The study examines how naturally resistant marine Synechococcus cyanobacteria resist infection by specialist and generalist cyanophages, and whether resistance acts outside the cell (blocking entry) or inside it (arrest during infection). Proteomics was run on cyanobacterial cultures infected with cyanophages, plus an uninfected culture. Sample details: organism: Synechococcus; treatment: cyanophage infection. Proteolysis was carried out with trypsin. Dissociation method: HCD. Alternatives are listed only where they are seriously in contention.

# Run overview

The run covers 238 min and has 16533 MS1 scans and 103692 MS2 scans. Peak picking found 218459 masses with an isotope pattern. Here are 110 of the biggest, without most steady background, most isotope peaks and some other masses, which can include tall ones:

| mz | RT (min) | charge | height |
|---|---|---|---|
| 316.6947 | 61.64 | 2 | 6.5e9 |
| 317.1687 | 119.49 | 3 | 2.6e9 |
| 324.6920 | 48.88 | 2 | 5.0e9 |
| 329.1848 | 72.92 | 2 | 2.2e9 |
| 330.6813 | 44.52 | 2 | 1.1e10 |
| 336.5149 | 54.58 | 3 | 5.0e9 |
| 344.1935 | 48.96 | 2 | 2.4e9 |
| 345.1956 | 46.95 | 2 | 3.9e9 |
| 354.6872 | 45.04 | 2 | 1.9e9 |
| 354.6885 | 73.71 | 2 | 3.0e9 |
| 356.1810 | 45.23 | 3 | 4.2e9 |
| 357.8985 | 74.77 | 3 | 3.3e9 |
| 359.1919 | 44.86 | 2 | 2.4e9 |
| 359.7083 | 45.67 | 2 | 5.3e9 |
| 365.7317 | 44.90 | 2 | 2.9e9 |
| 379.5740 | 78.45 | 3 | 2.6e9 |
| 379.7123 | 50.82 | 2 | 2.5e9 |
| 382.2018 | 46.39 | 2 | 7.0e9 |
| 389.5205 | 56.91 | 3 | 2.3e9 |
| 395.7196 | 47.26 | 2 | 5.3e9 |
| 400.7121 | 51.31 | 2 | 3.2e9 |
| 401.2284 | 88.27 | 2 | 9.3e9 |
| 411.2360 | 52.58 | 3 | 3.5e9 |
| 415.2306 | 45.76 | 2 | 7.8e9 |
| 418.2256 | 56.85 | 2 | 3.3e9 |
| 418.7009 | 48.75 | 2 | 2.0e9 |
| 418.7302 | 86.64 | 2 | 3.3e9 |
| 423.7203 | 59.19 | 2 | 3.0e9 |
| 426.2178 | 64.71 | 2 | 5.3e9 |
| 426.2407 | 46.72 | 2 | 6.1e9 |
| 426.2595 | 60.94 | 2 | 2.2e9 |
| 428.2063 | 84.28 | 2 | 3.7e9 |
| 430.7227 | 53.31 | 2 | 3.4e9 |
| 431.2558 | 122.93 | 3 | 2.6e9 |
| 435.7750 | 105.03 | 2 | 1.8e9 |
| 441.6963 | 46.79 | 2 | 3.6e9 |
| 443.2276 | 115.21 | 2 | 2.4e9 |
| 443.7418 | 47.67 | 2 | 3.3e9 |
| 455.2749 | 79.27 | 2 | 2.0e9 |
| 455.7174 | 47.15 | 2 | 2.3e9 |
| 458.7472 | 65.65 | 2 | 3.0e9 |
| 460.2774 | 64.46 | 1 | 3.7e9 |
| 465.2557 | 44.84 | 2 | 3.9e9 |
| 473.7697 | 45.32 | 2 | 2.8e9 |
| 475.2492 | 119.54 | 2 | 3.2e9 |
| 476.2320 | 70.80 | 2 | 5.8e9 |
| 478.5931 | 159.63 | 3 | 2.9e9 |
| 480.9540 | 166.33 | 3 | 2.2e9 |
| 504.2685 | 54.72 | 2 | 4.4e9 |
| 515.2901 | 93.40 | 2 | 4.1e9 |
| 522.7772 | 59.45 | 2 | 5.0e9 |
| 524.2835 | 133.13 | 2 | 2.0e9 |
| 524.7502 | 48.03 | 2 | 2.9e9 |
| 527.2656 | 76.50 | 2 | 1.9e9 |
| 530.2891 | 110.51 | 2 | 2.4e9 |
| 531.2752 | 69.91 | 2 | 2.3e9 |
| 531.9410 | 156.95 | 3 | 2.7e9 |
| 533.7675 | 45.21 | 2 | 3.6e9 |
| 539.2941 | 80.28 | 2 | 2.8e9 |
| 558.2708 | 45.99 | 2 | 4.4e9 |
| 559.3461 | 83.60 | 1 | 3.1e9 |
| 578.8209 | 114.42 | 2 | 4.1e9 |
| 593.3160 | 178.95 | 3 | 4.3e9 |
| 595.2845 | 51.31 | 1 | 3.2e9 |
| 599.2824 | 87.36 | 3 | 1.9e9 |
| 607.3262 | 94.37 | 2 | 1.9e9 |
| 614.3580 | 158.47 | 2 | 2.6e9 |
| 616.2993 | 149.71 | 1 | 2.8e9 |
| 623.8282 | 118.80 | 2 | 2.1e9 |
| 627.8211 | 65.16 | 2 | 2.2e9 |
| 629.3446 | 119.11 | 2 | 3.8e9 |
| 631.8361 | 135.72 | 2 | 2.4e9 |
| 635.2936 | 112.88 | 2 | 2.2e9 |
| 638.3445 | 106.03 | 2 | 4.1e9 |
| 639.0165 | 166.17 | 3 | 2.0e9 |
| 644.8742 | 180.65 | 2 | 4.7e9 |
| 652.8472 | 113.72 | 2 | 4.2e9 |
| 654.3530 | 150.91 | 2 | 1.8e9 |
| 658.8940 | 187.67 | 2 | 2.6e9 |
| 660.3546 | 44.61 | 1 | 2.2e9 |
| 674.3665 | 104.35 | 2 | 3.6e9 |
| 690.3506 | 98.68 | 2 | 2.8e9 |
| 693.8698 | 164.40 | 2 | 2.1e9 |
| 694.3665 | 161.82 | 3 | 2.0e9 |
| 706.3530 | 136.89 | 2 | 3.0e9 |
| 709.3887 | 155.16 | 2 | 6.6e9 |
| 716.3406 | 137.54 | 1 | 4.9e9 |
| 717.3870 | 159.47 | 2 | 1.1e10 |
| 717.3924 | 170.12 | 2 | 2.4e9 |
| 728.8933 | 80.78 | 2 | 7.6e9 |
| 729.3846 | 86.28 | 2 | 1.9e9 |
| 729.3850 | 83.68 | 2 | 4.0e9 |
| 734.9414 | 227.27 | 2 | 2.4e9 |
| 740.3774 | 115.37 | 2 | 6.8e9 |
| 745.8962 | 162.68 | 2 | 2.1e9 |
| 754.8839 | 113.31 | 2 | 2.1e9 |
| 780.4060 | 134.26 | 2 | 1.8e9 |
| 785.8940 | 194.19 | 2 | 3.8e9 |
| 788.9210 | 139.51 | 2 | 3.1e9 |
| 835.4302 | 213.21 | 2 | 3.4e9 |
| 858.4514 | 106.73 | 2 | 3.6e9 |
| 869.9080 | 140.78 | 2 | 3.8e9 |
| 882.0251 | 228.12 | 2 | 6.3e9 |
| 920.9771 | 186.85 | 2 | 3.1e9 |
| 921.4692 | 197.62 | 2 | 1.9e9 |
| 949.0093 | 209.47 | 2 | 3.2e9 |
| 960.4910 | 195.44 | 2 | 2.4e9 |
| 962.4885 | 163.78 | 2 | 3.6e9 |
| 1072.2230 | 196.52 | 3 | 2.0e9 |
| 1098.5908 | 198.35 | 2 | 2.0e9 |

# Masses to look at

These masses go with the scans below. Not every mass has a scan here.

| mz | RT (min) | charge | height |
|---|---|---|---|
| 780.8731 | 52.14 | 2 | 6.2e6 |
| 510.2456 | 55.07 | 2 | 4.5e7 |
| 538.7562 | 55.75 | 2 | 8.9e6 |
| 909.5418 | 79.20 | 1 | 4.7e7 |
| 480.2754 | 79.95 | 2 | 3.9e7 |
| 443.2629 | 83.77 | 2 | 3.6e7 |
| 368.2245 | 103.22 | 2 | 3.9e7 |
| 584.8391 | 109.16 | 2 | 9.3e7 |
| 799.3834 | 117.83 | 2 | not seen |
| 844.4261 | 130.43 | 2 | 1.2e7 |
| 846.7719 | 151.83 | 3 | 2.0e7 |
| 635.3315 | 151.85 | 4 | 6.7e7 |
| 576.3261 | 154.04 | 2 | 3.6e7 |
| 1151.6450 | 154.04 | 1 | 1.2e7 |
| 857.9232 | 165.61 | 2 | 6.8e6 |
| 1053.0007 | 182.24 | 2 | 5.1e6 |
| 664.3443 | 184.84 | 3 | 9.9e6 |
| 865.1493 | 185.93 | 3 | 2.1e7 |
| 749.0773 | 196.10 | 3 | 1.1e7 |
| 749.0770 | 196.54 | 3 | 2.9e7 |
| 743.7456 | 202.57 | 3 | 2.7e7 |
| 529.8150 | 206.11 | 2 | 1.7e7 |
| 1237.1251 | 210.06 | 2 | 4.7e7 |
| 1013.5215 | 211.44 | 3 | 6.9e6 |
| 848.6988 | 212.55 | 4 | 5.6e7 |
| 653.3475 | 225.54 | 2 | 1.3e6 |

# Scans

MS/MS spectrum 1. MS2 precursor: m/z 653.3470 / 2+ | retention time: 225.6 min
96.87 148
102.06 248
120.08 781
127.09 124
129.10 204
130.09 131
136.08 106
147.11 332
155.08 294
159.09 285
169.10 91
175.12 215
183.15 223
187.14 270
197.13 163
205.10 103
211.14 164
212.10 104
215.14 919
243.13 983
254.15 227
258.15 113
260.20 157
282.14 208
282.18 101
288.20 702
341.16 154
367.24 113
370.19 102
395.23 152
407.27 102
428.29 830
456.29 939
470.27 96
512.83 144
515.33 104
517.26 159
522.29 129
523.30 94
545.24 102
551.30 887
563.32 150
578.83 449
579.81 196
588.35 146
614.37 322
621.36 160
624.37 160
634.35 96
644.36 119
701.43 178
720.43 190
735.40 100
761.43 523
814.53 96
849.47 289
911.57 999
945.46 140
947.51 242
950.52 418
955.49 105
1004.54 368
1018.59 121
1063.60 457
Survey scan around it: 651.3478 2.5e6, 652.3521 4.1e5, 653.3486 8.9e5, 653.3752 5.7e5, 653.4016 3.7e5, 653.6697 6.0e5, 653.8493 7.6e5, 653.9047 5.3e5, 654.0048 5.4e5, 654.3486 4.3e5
Rank 1: FGPGWFWPALK
Probability: 99%
Matched peaks:
120.08  immonium F
129.10  y1-H2O
130.09  y1-NH3
147.11  y1
159.09  immonium W
205.10  b2
212.10  internal GPG
260.20  y2
282.18  internal PAL
341.16  b4-H2O
428.29  y4
551.30  y9 2+
579.81  y10 2+
614.37  y5
761.43  y6
947.51  y7
1004.54  y8
Further peaks fit a co-eluting peptide: LELTEVVDFLK (2+), giving b2 243.13, y3 407.27, y4 522.29, y5 621.36, y6 720.43, y7 849.47, y8 950.52, y9 1063.60

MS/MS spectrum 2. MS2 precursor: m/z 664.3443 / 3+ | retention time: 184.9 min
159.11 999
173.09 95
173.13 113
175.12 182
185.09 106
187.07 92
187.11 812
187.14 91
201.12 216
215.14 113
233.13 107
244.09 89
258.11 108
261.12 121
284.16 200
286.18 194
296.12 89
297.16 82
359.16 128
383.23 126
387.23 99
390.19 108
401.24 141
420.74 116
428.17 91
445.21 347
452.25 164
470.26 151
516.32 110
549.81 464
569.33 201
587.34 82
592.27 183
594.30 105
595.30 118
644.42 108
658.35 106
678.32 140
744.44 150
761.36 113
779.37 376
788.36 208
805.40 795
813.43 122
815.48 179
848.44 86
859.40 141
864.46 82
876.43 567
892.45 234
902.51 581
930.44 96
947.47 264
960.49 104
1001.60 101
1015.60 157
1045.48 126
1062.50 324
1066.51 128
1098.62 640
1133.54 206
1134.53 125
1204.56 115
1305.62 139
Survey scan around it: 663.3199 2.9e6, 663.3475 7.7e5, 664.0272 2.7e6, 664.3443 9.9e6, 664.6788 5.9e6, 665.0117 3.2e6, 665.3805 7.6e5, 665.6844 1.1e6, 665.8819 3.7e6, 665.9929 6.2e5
Rank 1: SVVTTVVTAADAAGRFPSQN
Probability: 99%
Matched peaks:
159.11  a2
173.09  internal TA
173.13  internal VT-CO
185.09  internal PS
187.07  internal AD
187.11  b2
201.12  internal VT
244.09  y2-NH3
258.11  internal AAD
261.12  y2
286.18  b3
359.16  internal TAAD
387.23  b4
401.24  internal VVTT
428.17  y4-NH3
445.21  y4
470.26  b5-H2O
569.33  b6-H2O
587.34  b6
592.27  y5
658.35  p-H2O 3+
788.36  y7-NH3
805.40  y7
813.43  b17-H2O 2+
859.40  y8-NH3
876.43  y8
930.44  y9-NH3
947.47  y9
1045.48  y10-NH3
1062.50  y10
1133.54  y11
1204.56  y12
1305.62  y13

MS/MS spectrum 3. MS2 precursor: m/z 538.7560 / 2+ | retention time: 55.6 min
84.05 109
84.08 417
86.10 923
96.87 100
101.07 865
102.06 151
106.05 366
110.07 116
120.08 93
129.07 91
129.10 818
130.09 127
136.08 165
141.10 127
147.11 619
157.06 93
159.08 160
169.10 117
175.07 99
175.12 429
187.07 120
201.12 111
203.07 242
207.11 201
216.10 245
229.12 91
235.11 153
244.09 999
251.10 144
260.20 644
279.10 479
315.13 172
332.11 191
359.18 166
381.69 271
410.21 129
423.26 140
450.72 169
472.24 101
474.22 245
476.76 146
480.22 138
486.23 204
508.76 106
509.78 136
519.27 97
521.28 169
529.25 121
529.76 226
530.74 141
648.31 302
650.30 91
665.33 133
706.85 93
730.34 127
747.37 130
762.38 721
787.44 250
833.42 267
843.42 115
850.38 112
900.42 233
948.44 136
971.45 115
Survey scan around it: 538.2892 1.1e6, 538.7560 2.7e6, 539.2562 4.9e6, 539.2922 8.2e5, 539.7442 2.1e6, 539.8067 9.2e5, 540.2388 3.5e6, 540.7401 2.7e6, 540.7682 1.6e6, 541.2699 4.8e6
Rank 1: [Carbamidomethyl]-ADAPSGTC[Carbamidomethyl]IK
Probability: 85%
Other possibilities: anything else, 15%
Matched peaks:
84.08  immonium K-NH3
86.10  immonium L/I
101.07  a1
129.07  b1
129.10  y1-H2O
130.09  y1-NH3
141.10  internal AP-CO
147.11  y1
159.08  internal GT
169.10  internal AP
187.07  internal DA
216.10  a2
244.09  b2
260.20  y2
315.13  b3
381.69  y7 2+
521.28  y4
529.76  p-H2O 2+
665.33  y6
762.38  y7
833.42  y8

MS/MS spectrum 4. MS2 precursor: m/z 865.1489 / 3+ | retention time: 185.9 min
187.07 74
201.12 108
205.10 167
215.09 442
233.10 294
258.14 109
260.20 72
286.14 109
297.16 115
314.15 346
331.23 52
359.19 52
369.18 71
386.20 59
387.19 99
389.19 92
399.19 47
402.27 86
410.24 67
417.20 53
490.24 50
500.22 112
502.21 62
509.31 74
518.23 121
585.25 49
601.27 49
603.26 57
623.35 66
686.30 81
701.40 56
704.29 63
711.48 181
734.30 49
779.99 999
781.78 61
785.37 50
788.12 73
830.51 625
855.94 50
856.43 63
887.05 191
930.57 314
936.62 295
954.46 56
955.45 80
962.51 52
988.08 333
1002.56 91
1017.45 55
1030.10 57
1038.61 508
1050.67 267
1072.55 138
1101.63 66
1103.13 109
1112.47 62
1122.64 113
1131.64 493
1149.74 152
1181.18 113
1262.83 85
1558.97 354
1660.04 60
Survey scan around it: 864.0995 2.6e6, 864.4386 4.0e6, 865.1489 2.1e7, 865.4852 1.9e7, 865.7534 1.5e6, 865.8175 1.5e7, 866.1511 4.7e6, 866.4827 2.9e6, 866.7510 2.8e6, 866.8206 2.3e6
Rank 1: MTVGETDSLTPAQLVNPKPLVAAIK
Probability: 99%
Matched peaks:
187.07  internal GE
201.12  internal TV
205.10  a2
215.09  b2-H2O
233.10  b2
258.14  internal TVG
260.20  y2
297.16  internal PAQ
314.15  b3-H2O
331.23  y3
387.19  internal TVGE
389.19  b4
402.27  y4
410.24  internal PAQL
417.20  internal TDSL
490.24  a5
500.22  b5-H2O
509.31  internal PAQLV
518.23  b5
601.27  b6-H2O
623.35  internal PAQLVN
711.48  y7
734.30  b7
779.99  y15 2+
830.51  y16 2+
887.05  y17 2+
930.57  y18 2+
936.62  y9
988.08  y19 2+
1030.10  y20-NH3 2+
1038.61  y20 2+
1050.67  y10
1103.13  y21 2+
1122.64  y22-H2O 2+
1131.64  y22 2+
1149.74  y11
1181.18  y23 2+
1262.83  y12
1558.97  y15

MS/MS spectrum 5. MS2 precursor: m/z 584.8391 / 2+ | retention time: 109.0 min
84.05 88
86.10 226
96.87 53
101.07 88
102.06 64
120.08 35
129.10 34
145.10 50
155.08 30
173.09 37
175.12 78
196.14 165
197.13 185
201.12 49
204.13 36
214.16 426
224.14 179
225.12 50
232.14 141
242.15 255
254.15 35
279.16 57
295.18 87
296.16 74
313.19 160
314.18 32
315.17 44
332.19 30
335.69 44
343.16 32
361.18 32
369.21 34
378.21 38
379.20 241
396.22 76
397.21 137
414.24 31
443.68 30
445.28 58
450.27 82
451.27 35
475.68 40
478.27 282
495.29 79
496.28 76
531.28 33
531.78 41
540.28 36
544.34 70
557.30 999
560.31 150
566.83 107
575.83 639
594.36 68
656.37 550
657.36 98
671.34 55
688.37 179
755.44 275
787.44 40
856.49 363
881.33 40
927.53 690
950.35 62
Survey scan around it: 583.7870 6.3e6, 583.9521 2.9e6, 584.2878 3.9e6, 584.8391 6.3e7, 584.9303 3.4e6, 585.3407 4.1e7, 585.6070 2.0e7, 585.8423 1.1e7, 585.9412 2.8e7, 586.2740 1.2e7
Rank 1: QLATVVPVEGR
Probability: 99%
Matched peaks:
84.05  immonium E-H2O
86.10  immonium L/I
101.07  a1
102.06  immonium E
145.10  internal AT-CO
155.08  internal AT-H2O
173.09  internal AT
175.12  y1
197.13  internal VP
201.12  internal TV
214.16  a2
224.14  b2-H2O
225.12  b2-NH3
232.14  y2
242.15  b2
279.16  y5 2+
295.18  b3-H2O
296.16  b3-NH3
313.19  b3
361.18  y3
396.22  b4-H2O
397.21  b4-NH3
414.24  b4
495.29  b5-H2O
496.28  b5-NH3
540.28  y5-NH3
557.30  y5
575.83  p-H2O 2+
594.36  b6-H2O
656.37  y6
755.44  y7
856.49  y8
927.53  y9

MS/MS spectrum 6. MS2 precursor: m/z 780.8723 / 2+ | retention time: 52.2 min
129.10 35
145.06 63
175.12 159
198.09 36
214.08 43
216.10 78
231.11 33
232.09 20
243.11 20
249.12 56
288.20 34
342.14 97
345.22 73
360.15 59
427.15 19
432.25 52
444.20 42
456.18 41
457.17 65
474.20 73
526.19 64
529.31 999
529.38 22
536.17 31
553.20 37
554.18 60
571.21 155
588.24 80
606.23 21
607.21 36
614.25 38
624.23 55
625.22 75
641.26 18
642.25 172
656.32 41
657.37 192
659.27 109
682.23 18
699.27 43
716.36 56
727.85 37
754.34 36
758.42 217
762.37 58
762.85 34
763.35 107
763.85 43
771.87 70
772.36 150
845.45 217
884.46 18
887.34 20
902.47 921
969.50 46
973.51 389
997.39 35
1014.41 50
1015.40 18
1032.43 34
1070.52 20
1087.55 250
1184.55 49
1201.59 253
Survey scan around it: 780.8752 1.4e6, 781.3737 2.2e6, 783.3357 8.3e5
Rank 1: SGSQNNAGSTQPSGIR
Probability: 99%
Matched peaks:
145.06  b2
175.12  y1
198.09  internal SQ-H2O
214.08  b3-H2O
216.10  internal SQ
232.09  b3
243.11  internal QN
288.20  y2
342.14  b4-H2O
345.22  y3
360.15  b4
432.25  y4
456.18  b5-H2O
457.17  b5-NH3
474.20  b5
529.31  y5
571.21  b6-NH3
588.24  b6
641.26  b7-H2O
642.25  b7-NH3
656.32  y13-H2O 2+
657.37  y6
659.27  b7
699.27  b8-NH3
758.42  y7
771.87  p-H2O 2+
772.36  p-NH3 2+
845.45  y8
884.46  y9-H2O
887.34  b10-NH3
902.47  y9
973.51  y10
1014.41  b11-H2O
1015.40  b11-NH3
1032.43  b11
1070.52  y11-NH3
1087.55  y11
1184.55  y12-NH3
1201.59  y12

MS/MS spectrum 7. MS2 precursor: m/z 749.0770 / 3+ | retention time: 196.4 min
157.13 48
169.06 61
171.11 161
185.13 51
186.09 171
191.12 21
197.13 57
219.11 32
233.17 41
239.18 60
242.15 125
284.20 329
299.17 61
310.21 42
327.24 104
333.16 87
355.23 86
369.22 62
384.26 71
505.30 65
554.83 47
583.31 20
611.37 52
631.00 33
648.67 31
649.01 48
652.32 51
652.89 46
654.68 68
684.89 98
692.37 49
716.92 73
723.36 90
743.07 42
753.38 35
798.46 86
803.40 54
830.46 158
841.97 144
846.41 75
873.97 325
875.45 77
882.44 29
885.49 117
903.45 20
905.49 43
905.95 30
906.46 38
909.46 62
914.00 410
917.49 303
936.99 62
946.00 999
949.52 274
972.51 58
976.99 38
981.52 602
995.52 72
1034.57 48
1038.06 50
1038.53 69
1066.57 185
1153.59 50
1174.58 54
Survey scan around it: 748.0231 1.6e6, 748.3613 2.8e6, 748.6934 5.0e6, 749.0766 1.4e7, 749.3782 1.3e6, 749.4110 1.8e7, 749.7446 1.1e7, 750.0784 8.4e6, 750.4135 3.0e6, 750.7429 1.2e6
Rank 1: LGLAGSSYQM[Oxidation]LVSGVLAGRPPR
Probability: 99%
Matched peaks:
157.13  internal LA-CO
171.11  b2
185.13  internal LA
242.15  internal GLA
284.20  b3
299.17  internal GLAG
327.24  a4
355.23  b4
369.22  y3
505.30  y10 2+
554.83  y11 2+
611.37  y12 2+
652.89  y13-CH4SO 2+
654.68  y19 3+
684.89  y13 2+
692.37  y20 3+
743.07  p-H2O 3+
798.46  y15-CH4SO 2+
830.46  y15 2+
841.97  y16-CH4SO 2+
873.97  y16 2+
885.49  y17-CH4SO 2+
914.00  y18-CH4SO 2+
917.49  y17 2+
936.99  y18-H2O 2+
946.00  y18 2+
949.52  y19-CH4SO 2+
972.51  y19-H2O 2+
981.52  y19 2+
1034.57  y21-CH4SO 2+
1038.06  y20 2+
1066.57  y21 2+

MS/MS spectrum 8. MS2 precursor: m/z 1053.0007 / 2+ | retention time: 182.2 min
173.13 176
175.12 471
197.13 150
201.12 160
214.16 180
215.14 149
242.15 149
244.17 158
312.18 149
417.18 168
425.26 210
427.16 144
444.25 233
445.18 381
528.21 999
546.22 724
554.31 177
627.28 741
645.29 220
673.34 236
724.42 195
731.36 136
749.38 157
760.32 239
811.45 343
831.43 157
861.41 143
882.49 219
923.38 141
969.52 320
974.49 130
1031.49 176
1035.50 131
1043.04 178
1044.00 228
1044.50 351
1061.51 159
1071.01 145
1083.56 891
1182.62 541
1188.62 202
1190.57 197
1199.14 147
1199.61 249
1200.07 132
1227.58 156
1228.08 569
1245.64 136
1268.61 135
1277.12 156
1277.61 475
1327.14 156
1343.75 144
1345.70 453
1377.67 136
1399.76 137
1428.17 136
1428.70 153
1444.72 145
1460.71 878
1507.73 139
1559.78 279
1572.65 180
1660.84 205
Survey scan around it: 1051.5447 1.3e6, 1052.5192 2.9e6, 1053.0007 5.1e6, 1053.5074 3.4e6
Rank 1: C[Pyro-carbamidomethyl]STLTVDYVNSASGLELHR
Probability: 70%
Other possibilities: anything else, 30%
Matched peaks:
173.13  internal TV-CO
175.12  y1
197.13  internal TL-H2O
201.12  internal TV
215.14  internal TL
312.18  y2
417.18  a4
425.26  y3
427.16  b4-H2O
445.18  b4
528.21  b5-H2O
546.22  b5
554.31  y4
627.28  b6-H2O
645.29  b6
673.34  y12 2+
724.42  y6
760.32  b7
811.45  y7
882.49  y8
923.38  b8
969.52  y9
1044.00  p-H2O 2+
1044.50  p-NH3 2+
1083.56  y10
1182.62  y11
1345.70  y12
1460.71  y13
1559.78  y14
1660.84  y15

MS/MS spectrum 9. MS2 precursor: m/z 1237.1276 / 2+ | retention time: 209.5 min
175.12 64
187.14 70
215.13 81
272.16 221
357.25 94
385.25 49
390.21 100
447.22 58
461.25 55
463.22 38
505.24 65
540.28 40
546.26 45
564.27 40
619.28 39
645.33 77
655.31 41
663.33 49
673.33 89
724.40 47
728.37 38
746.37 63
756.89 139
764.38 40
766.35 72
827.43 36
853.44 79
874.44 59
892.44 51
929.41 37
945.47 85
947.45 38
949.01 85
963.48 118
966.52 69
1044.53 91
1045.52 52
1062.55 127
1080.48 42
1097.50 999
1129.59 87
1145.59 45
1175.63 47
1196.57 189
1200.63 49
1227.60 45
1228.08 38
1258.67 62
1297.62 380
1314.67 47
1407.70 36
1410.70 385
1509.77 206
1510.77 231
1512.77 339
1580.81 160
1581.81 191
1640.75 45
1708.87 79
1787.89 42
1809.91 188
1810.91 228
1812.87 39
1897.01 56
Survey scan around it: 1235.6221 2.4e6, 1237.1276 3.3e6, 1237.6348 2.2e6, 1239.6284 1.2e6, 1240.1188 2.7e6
Rank 1: unassigned
Several fragments fit a peptide of similar m/z: YLGETVTQAVITVPAYFNDSQR (2+), giving y3 390.21, b4 463.22, y4 505.24, b5 564.27, y5 619.28, b6 663.33, b7 764.38, y6 766.35, b8 892.44, y7 929.41, b9 963.48, b10 1062.55, y9 1097.50, b11 1175.63, y10 1196.57, y11 1297.62, y12 1410.70, y13 1509.77, y14 1580.81, y15 1708.87, y16 1809.91

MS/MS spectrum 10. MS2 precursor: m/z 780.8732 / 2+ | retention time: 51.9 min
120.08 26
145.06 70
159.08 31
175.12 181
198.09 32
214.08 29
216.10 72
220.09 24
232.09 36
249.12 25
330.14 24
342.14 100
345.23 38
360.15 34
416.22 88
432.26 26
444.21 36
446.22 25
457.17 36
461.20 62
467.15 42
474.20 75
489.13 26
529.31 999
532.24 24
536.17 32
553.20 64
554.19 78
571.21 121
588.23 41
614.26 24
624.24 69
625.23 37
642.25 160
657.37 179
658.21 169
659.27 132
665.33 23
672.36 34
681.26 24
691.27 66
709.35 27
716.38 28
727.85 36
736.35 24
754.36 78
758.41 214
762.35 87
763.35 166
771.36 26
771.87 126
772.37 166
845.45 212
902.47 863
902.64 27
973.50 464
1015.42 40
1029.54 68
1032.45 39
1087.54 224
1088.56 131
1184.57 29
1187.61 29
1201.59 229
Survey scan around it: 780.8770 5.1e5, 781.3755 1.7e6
The same precursor as scan 6 and at about the same time. Shared peaks include scan 6's y5, y6, y7, y8, y9, y10, y11 and y12.
Rank 1: SGSQNNAGSTQPSGIR
Probability: 99%
Matched peaks:
145.06  b2
175.12  y1
198.09  internal SQ-H2O
214.08  b3-H2O
216.10  internal SQ
232.09  b3
330.14  internal SQN
342.14  b4-H2O
345.23  y3
360.15  b4
432.26  y4
457.17  b5-NH3
474.20  b5
529.31  y5
571.21  b6-NH3
588.23  b6
642.25  b7-NH3
657.37  y6
659.27  b7
665.33  y13 2+
758.41  y7
771.87  p-H2O 2+
772.37  p-NH3 2+
845.45  y8
902.47  y9
973.50  y10
1015.42  b11-NH3
1032.45  b11
1087.54  y11
1184.57  y12-NH3
1201.59  y12

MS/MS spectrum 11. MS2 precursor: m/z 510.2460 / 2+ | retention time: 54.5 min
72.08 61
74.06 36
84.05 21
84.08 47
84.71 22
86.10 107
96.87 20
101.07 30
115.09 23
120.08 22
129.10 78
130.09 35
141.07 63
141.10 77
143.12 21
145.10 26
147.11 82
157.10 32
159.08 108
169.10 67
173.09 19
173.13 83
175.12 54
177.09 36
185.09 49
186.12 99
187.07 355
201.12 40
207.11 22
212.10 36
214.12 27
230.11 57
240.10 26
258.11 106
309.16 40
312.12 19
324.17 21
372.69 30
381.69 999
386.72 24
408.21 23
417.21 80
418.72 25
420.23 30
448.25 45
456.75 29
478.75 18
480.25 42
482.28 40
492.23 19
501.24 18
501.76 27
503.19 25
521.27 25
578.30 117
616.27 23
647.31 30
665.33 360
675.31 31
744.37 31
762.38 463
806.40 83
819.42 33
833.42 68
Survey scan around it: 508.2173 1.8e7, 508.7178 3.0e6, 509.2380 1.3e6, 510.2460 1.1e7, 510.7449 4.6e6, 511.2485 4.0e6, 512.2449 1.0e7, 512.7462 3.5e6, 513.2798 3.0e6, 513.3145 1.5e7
Against scan 3, the neutral mass is about 57.02 Da lighter. Recurring here: scan 3's y1, y4, y6, y7, y7 2+ and y8. Moved by the same mass: that scan's b2 to 187.07, b3 to 258.11.
Rank 1: ADAPSGTC[Carbamidomethyl]IK
Probability: 99%
Matched peaks:
74.06  immonium T
84.08  immonium K-NH3
86.10  immonium L/I
129.10  y1-H2O
130.09  y1-NH3
141.10  internal AP-CO
147.11  y1
157.10  internal PS-CO
159.08  a2
169.10  internal AP
185.09  internal PS
187.07  b2
230.11  a3
240.10  b3-H2O
258.11  b3
324.17  y6-H2O 2+
372.69  y7-H2O 2+
381.69  y7 2+
408.21  y8-H2O 2+
417.21  y8 2+
420.23  y3
501.24  p-H2O 2+
521.27  y4
578.30  y5
616.27  internal PSGTC[Carbamidomethyl]I
647.31  y6-H2O
665.33  y6
744.37  y7-H2O
762.38  y7
833.42  y8

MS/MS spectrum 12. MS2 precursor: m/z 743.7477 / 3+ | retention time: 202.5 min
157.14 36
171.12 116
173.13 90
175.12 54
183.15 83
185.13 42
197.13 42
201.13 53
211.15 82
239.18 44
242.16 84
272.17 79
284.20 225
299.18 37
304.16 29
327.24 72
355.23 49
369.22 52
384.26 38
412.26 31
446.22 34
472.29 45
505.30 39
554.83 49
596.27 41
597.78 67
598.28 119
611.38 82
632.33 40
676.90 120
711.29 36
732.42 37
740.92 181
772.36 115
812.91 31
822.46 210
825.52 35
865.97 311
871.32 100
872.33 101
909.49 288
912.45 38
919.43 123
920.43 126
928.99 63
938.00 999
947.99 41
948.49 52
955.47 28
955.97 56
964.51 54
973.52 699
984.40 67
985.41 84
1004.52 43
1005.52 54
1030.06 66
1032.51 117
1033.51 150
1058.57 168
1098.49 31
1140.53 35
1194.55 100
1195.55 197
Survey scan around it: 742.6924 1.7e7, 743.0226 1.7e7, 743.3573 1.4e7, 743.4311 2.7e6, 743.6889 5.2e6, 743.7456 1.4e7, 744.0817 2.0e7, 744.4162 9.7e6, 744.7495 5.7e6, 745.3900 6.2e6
Relative to scan 7, this peptide measures about 15.99 Da lighter. Shared peaks include scan 7's b4, y3, y10 2+, y11 2+ and y12 2+. Shifted by that mass, divided by the ion's charge: that scan's y13 2+ to 676.90, y15 2+ to 822.46, y16 2+ to 865.97, y17 2+ to 909.49, y18 2+ to 938.00.
Rank 1: LGLAGSSYQMLVSGVLAGRPPR
Probability: 99%
Matched peaks:
272.17  y2
327.24  a4
355.23  b4
369.22  y3
384.26  a5
412.26  b5
505.30  y10 2+
554.83  y11 2+
611.38  y12 2+
676.90  y13 2+
740.92  y14 2+
822.46  y15 2+
865.97  y16 2+
909.49  y17 2+
928.99  y18-H2O 2+
938.00  y18 2+
964.51  y19-H2O 2+
973.52  y19 2+
1030.06  y20 2+
1058.57  y21 2+
Further peaks fit a co-eluting peptide: SGGREGIDFLPLIC[Carbamidomethyl]DYEER (3+), giving y2 304.16, y4 596.27, y5 711.29, b8 772.36, y6 871.32, b9 919.43, y7 984.40, b10 1032.51, y9 1194.55

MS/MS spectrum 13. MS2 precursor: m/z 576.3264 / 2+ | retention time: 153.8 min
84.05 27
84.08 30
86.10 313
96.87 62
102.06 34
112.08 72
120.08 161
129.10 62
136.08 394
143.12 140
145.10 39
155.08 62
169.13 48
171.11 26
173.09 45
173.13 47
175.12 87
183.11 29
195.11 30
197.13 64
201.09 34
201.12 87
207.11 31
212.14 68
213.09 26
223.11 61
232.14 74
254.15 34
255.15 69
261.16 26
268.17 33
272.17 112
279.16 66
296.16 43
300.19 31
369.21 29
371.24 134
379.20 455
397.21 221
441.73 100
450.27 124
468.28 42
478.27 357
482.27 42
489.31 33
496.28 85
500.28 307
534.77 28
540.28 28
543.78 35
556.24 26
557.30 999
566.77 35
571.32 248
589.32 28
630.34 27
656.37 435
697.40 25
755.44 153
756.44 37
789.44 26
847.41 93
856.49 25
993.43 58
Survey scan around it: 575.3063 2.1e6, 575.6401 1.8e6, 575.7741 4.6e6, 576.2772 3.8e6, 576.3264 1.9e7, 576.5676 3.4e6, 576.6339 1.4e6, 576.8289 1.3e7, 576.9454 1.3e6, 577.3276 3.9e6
Against scan 5, the neutral mass is about 17.03 Da lighter. Recurring here: that scan's y1, y2, y5, y5 2+, y6, y7 and y8. Moved by the same mass: that scan's b3 to 296.16, b4 to 397.21.
Rank 1: [Gln->pyro-Glu]-QLATVVPVEGR
Probability: 99%
Matched peaks:
84.05  a1
86.10  immonium L/I
102.06  immonium E
145.10  internal AT-CO
155.08  internal AT-H2O
173.09  internal AT
173.13  internal TV-CO
175.12  y1
183.11  internal TV-H2O
197.13  a2
201.12  internal TV
207.11  b2-H2O
232.14  y2
268.17  a3
279.16  y5 2+
296.16  b3
300.19  internal TVV
369.21  a4
379.20  b4-H2O
397.21  b4
468.28  a5
478.27  b5-H2O
496.28  b5
540.28  y5-NH3
557.30  y5
656.37  y6
755.44  y7
856.49  y8

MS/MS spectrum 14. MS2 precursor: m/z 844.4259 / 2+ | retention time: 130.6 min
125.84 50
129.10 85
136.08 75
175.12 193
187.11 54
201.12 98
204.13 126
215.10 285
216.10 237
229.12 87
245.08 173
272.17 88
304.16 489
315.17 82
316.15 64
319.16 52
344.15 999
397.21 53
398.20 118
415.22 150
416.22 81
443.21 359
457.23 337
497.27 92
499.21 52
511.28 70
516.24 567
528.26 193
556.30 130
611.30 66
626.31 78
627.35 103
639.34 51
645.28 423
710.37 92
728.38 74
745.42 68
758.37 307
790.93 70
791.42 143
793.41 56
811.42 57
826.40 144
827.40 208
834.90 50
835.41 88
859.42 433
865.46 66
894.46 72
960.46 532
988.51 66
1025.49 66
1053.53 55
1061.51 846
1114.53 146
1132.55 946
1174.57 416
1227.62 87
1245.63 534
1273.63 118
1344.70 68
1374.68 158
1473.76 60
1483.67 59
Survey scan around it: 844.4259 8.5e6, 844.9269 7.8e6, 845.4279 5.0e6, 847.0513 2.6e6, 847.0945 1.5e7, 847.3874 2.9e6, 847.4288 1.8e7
Rank 1: VDEVLATTTIEPDER
Probability: 99%
Matched peaks:
175.12  y1
187.11  a2
201.12  internal EV-CO
215.10  b2
229.12  internal EV
245.08  internal DE
304.16  y2
316.15  a3
344.15  b3
443.21  b4
457.23  internal DEVL
499.21  y4-NH3
516.24  y4
556.30  b5
645.28  y5
710.37  b7-H2O
728.38  b7
758.37  y6
811.42  b8-H2O
859.42  y7
960.46  y8
1061.51  y9
1114.53  y10-H2O
1132.55  y10
1227.62  y11-H2O
1245.63  y11
1344.70  y12
1473.76  y13
Further peaks fit a co-eluting peptide: SQVTVGENEGIESALR (2+), giving b2 216.10, b3 315.17, y7 745.42, y9 988.51, y11 1174.57, y12 1273.63, y13 1374.68

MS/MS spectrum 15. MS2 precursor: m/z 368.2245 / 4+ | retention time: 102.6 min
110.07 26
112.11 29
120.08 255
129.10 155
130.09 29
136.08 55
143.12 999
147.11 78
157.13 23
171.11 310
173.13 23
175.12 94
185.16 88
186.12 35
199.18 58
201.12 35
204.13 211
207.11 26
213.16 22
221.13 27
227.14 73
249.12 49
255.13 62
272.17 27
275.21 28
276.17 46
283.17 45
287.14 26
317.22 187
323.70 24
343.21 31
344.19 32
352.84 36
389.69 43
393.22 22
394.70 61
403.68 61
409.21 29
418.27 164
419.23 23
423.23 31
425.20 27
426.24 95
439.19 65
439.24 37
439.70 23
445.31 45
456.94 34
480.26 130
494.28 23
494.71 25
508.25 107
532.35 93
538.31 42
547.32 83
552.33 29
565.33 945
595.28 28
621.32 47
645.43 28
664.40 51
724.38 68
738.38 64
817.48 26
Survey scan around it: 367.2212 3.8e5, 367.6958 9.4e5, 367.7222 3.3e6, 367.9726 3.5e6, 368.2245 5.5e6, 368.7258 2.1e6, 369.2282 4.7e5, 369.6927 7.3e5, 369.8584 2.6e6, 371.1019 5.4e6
Rank 1: VGRPAGLGDLSGLKK isolated at M+2
Probability: 90%
Matched peaks:
129.10  a2
130.09  y1-NH3
147.11  y1
275.21  y2
393.22  b4-NH3
445.31  y4
456.94  y14 3+
532.35  y5
538.31  b6
645.43  y6
817.48  y8

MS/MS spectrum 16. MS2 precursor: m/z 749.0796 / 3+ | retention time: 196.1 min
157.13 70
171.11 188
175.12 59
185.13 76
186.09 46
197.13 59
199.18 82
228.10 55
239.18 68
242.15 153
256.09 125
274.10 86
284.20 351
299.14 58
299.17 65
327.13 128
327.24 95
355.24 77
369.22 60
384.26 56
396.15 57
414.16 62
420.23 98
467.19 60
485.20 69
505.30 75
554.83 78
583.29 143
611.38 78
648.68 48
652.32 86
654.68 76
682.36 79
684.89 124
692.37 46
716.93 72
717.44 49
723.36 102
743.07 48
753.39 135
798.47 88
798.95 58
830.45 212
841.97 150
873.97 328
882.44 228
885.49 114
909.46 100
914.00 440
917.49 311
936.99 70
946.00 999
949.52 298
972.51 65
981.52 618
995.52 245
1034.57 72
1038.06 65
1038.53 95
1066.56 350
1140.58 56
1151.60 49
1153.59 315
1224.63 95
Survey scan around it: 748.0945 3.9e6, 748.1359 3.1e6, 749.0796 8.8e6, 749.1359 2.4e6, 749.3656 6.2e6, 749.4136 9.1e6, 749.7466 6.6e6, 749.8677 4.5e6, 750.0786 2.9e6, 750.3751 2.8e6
Same precursor as scan 7 and at about the same time. The peaks in common include scan 7's y16 2+, y17 2+, y18 2+, y19 2+, y19 3+, y20 2+, y20 3+ and y21 2+.
Rank 1: LGLAGSSYQM[Oxidation]LVSGVLAGRPPR
Probability: 99%
Matched peaks:
157.13  internal LA-CO
171.11  b2
175.12  y1
185.13  internal LA
242.15  internal GLA
284.20  b3
299.17  internal GLAG
327.24  a4
355.24  b4
369.22  y3
505.30  y10 2+
554.83  y11 2+
611.38  y12 2+
654.68  y19 3+
684.89  y13 2+
692.37  y20 3+
743.07  p-H2O 3+
830.45  y15 2+
841.97  y16-CH4SO 2+
873.97  y16 2+
885.49  y17-CH4SO 2+
914.00  y18-CH4SO 2+
917.49  y17 2+
936.99  y18-H2O 2+
946.00  y18 2+
949.52  y19-CH4SO 2+
972.51  y19-H2O 2+
981.52  y19 2+
1034.57  y21-CH4SO 2+
1038.06  y20 2+
1066.56  y21 2+

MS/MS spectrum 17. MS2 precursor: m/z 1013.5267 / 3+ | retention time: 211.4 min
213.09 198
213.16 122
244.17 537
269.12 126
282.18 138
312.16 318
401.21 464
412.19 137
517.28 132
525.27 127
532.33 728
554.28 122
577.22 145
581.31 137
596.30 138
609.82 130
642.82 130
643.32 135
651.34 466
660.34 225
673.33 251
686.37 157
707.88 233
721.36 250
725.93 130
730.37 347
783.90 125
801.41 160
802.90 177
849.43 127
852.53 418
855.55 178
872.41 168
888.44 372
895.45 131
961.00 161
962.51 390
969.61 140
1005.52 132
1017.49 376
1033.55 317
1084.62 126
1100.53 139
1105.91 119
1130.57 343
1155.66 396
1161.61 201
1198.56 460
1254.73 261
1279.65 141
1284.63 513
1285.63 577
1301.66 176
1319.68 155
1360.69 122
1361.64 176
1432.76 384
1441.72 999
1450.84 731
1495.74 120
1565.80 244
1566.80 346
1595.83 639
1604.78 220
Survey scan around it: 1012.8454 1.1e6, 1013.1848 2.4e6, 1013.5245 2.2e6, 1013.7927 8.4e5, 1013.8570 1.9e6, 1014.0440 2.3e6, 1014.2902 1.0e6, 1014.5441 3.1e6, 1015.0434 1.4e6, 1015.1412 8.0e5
Rank 1: RLGPFDYLAQGTLYPDVIESAGTNVDPK isolated at M+2
Probability: 90%
Matched peaks:
213.09  internal PD
213.16  internal VI
244.17  y2
312.16  internal PDV
517.28  b9 2+
554.28  internal PDVIE
581.31  b10 2+
609.82  b11 2+
651.34  b12-H2O 2+
660.34  b12 2+
686.37  b6
707.88  b13-H2O 2+
721.36  y14 2+
730.37  y7
801.41  y8
802.90  y15 2+
849.43  b7
888.44  y9
895.45  b16-H2O 2+
962.51  b8
1017.49  y10
1033.55  b9
1130.57  y11
1161.61  b10
1301.66  b12-H2O
1319.68  b12
1432.76  b13
1441.72  y14
1595.83  b14
1604.78  y15

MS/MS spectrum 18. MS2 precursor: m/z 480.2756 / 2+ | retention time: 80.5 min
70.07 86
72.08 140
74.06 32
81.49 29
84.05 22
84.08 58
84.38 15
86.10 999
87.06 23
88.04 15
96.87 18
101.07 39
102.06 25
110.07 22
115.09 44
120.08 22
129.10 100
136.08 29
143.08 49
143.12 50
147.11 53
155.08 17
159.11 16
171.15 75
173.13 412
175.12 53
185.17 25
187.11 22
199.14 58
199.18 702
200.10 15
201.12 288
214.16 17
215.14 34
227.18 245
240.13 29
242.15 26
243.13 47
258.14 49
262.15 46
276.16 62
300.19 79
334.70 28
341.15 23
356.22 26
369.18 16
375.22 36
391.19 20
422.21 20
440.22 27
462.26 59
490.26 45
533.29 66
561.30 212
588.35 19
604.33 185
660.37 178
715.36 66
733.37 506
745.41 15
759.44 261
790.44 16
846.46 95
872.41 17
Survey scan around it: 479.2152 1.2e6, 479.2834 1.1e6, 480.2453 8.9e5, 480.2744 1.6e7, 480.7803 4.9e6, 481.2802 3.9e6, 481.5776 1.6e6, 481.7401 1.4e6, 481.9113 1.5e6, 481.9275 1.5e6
Rank 1: LLEAASVEK
Probability: 99%
Matched peaks:
72.08  immonium V
84.05  immonium E-H2O
84.08  immonium K-NH3
86.10  immonium L/I
102.06  immonium E
115.09  internal AA-CO
129.10  y1-H2O
143.08  internal AA
147.11  y1
159.11  internal SV-CO
187.11  internal SV
199.18  a2
215.14  internal LE-CO
227.18  b2
243.13  internal LE
258.14  y2-H2O
276.16  y2
356.22  b3
375.22  y3
462.26  y4
533.29  y5
604.33  y6
715.36  y7-H2O
733.37  y7
846.46  y8

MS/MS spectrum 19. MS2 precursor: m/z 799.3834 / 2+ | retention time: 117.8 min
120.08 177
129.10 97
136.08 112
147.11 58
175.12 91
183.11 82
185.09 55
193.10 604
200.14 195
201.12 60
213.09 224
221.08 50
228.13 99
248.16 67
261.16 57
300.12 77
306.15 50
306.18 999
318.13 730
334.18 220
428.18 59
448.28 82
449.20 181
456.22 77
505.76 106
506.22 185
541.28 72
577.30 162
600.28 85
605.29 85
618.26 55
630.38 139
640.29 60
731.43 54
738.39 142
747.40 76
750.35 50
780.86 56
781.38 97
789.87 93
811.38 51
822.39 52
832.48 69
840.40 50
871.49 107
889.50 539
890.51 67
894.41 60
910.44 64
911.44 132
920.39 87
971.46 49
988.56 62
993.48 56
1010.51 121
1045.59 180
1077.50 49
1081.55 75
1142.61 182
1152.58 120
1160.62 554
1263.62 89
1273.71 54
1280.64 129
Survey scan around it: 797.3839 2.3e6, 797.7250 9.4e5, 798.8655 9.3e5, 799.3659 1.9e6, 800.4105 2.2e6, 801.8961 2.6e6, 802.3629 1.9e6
Rank 1: QTC[Carbamidomethyl]HISIAVAAQPDS
Probability: 99%
Matched peaks:
213.09  b2-NH3
221.08  y2
300.12  y3-H2O
318.13  y3
428.18  y4-H2O
456.22  b8 2+
505.76  b9 2+
640.29  b5
822.39  b7-H2O
840.40  b7
894.41  b8-NH3
911.44  b8
993.48  b9-NH3
1010.51  b9
1081.55  b10
1152.58  b11
1263.62  b12-NH3
1280.64  b12

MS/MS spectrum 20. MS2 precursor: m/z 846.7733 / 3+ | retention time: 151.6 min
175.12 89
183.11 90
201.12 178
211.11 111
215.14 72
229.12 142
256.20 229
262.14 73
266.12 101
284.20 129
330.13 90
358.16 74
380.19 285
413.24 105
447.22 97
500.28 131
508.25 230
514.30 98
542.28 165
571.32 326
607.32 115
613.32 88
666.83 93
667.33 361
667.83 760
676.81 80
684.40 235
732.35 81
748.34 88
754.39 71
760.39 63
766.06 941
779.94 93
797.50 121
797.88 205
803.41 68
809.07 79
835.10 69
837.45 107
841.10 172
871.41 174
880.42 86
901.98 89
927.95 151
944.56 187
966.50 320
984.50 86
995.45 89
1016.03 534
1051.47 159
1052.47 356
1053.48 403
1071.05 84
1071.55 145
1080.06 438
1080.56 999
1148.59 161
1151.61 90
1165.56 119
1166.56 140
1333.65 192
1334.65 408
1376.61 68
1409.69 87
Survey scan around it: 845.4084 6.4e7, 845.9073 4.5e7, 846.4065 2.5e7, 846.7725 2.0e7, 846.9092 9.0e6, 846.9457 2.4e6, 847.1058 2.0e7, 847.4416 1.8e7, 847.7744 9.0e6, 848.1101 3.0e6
Rank 1: IEHQVEEDRSQSGVFLIGPLER
Probability: 99%
Matched peaks:
175.12  y1
215.14  a2
284.20  internal LIG
358.16  internal VEE
380.19  b3
508.25  b4
514.30  y4
571.32  y5
607.32  b5
684.40  y6
748.34  b13 2+
766.06  y20 3+
779.94  y14 2+
797.88  b14 2+
809.07  y21 3+
837.45  y15 2+
841.10  p-NH3 3+
871.41  b15 2+
901.98  y16 2+
927.95  b16 2+
944.56  y8
966.50  y17 2+
984.50  b17 2+
1016.03  y18 2+
1071.05  y19-H2O 2+
1071.55  y19-NH3 2+
1080.06  y19 2+
1080.56  y19 2+ isotope
1148.59  y20 2+

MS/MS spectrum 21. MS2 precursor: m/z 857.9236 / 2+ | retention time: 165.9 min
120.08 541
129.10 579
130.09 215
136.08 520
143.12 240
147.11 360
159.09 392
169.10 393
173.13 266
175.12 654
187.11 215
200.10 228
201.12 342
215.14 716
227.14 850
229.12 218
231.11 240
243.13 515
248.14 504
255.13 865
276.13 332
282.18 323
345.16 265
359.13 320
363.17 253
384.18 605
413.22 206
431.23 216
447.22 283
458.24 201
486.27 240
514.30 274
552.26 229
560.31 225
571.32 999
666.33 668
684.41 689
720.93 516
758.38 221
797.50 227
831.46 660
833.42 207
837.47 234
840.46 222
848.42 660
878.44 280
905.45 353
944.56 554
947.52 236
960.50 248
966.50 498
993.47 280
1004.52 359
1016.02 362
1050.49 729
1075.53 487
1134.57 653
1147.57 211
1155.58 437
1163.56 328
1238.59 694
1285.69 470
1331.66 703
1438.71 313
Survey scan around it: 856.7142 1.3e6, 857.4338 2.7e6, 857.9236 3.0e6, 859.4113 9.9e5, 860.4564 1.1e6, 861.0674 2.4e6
Rank 1: QFSIYDEADAQSLVK isolated at M+1
Probability: 99%
Matched peaks:
120.08  immonium F
129.10  y1-H2O
130.09  y1-NH3
136.08  immonium Y
147.11  y1
248.14  a2
276.13  b2
345.16  b3-H2O
363.17  b3
458.24  b4-H2O
831.46  y8
848.42  p-H2O 2+
960.50  y9
1075.53  y10
1238.59  y11
1438.71  y13

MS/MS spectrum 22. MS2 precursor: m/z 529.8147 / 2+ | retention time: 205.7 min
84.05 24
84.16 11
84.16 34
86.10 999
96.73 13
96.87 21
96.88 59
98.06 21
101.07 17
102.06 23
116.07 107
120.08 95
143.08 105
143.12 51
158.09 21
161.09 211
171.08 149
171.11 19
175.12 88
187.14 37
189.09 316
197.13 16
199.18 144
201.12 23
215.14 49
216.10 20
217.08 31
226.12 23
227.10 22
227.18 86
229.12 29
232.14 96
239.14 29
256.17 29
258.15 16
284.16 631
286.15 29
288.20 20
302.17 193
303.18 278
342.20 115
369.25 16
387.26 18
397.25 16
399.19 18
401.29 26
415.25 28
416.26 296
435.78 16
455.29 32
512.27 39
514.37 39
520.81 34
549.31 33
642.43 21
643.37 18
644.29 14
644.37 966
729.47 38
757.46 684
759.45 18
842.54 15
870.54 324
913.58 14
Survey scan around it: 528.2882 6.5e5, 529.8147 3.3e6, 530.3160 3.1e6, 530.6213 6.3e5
Rank 1: STLLDLIAGR
Probability: 99%
Matched peaks:
86.10  immonium L/I
158.09  y1-NH3
161.09  a2
171.08  b2-H2O
175.12  y1
187.14  internal TL-CO
189.09  b2
197.13  internal TL-H2O
199.18  internal LL-CO
201.12  internal LD-CO
215.14  internal TL
227.18  internal LL
229.12  internal LD
232.14  y2
284.16  b3-H2O
286.15  y3-NH3
302.17  b3
303.18  y3
342.20  internal LLD
387.26  a4
397.25  b4-H2O
415.25  b4
416.26  y4
435.78  y8 2+
455.29  internal LLDL
512.27  b5-H2O
520.81  p-H2O 2+
643.37  b6
644.37  y6
757.46  y7
870.54  y8

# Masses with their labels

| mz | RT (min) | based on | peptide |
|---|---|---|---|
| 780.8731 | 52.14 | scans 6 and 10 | SGSQNNAGSTQPSGIR |
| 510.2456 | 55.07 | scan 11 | ADAPSGTC[Carbamidomethyl]IK |
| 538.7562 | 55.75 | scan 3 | [Carbamidomethyl]-ADAPSGTC[Carbamidomethyl]IK |
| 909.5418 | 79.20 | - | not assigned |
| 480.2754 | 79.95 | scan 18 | LLEAASVEK |
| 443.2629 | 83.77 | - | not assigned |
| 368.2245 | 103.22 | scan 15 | VGRPAGLGDLSGLKK isolated at M+2 |
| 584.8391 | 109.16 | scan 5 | QLATVVPVEGR |
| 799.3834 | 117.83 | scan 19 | QTC[Carbamidomethyl]HISIAVAAQPDS |
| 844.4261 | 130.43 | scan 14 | VDEVLATTTIEPDER |
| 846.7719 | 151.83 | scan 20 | IEHQVEEDRSQSGVFLIGPLER |
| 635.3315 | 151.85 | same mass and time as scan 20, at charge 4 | IEHQVEEDRSQSGVFLIGPLER |
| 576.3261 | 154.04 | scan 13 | [Gln->pyro-Glu]-QLATVVPVEGR |
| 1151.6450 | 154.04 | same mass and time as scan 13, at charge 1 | [Gln->pyro-Glu]-QLATVVPVEGR |
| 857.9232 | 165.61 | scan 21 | QFSIYDEADAQSLVK isolated at M+1 |
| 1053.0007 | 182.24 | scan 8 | C[Pyro-carbamidomethyl]STLTVDYVNSASGLELHR (uncertain) |
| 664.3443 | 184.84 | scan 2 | SVVTTVVTAADAAGRFPSQN |
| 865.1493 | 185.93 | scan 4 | MTVGETDSLTPAQLVNPKPLVAAIK |
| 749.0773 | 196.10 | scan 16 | LGLAGSSYQM[Oxidation]LVSGVLAGRPPR |
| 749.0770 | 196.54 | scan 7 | LGLAGSSYQM[Oxidation]LVSGVLAGRPPR |
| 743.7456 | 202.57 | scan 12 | LGLAGSSYQMLVSGVLAGRPPR |
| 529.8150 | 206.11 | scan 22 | STLLDLIAGR |
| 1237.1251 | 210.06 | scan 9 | not assigned |
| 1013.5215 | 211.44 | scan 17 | RLGPFDYLAQGTLYPDVIESAGTNVDPK isolated at M+2 |
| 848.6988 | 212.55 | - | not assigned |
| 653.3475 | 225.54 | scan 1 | FGPGWFWPALK |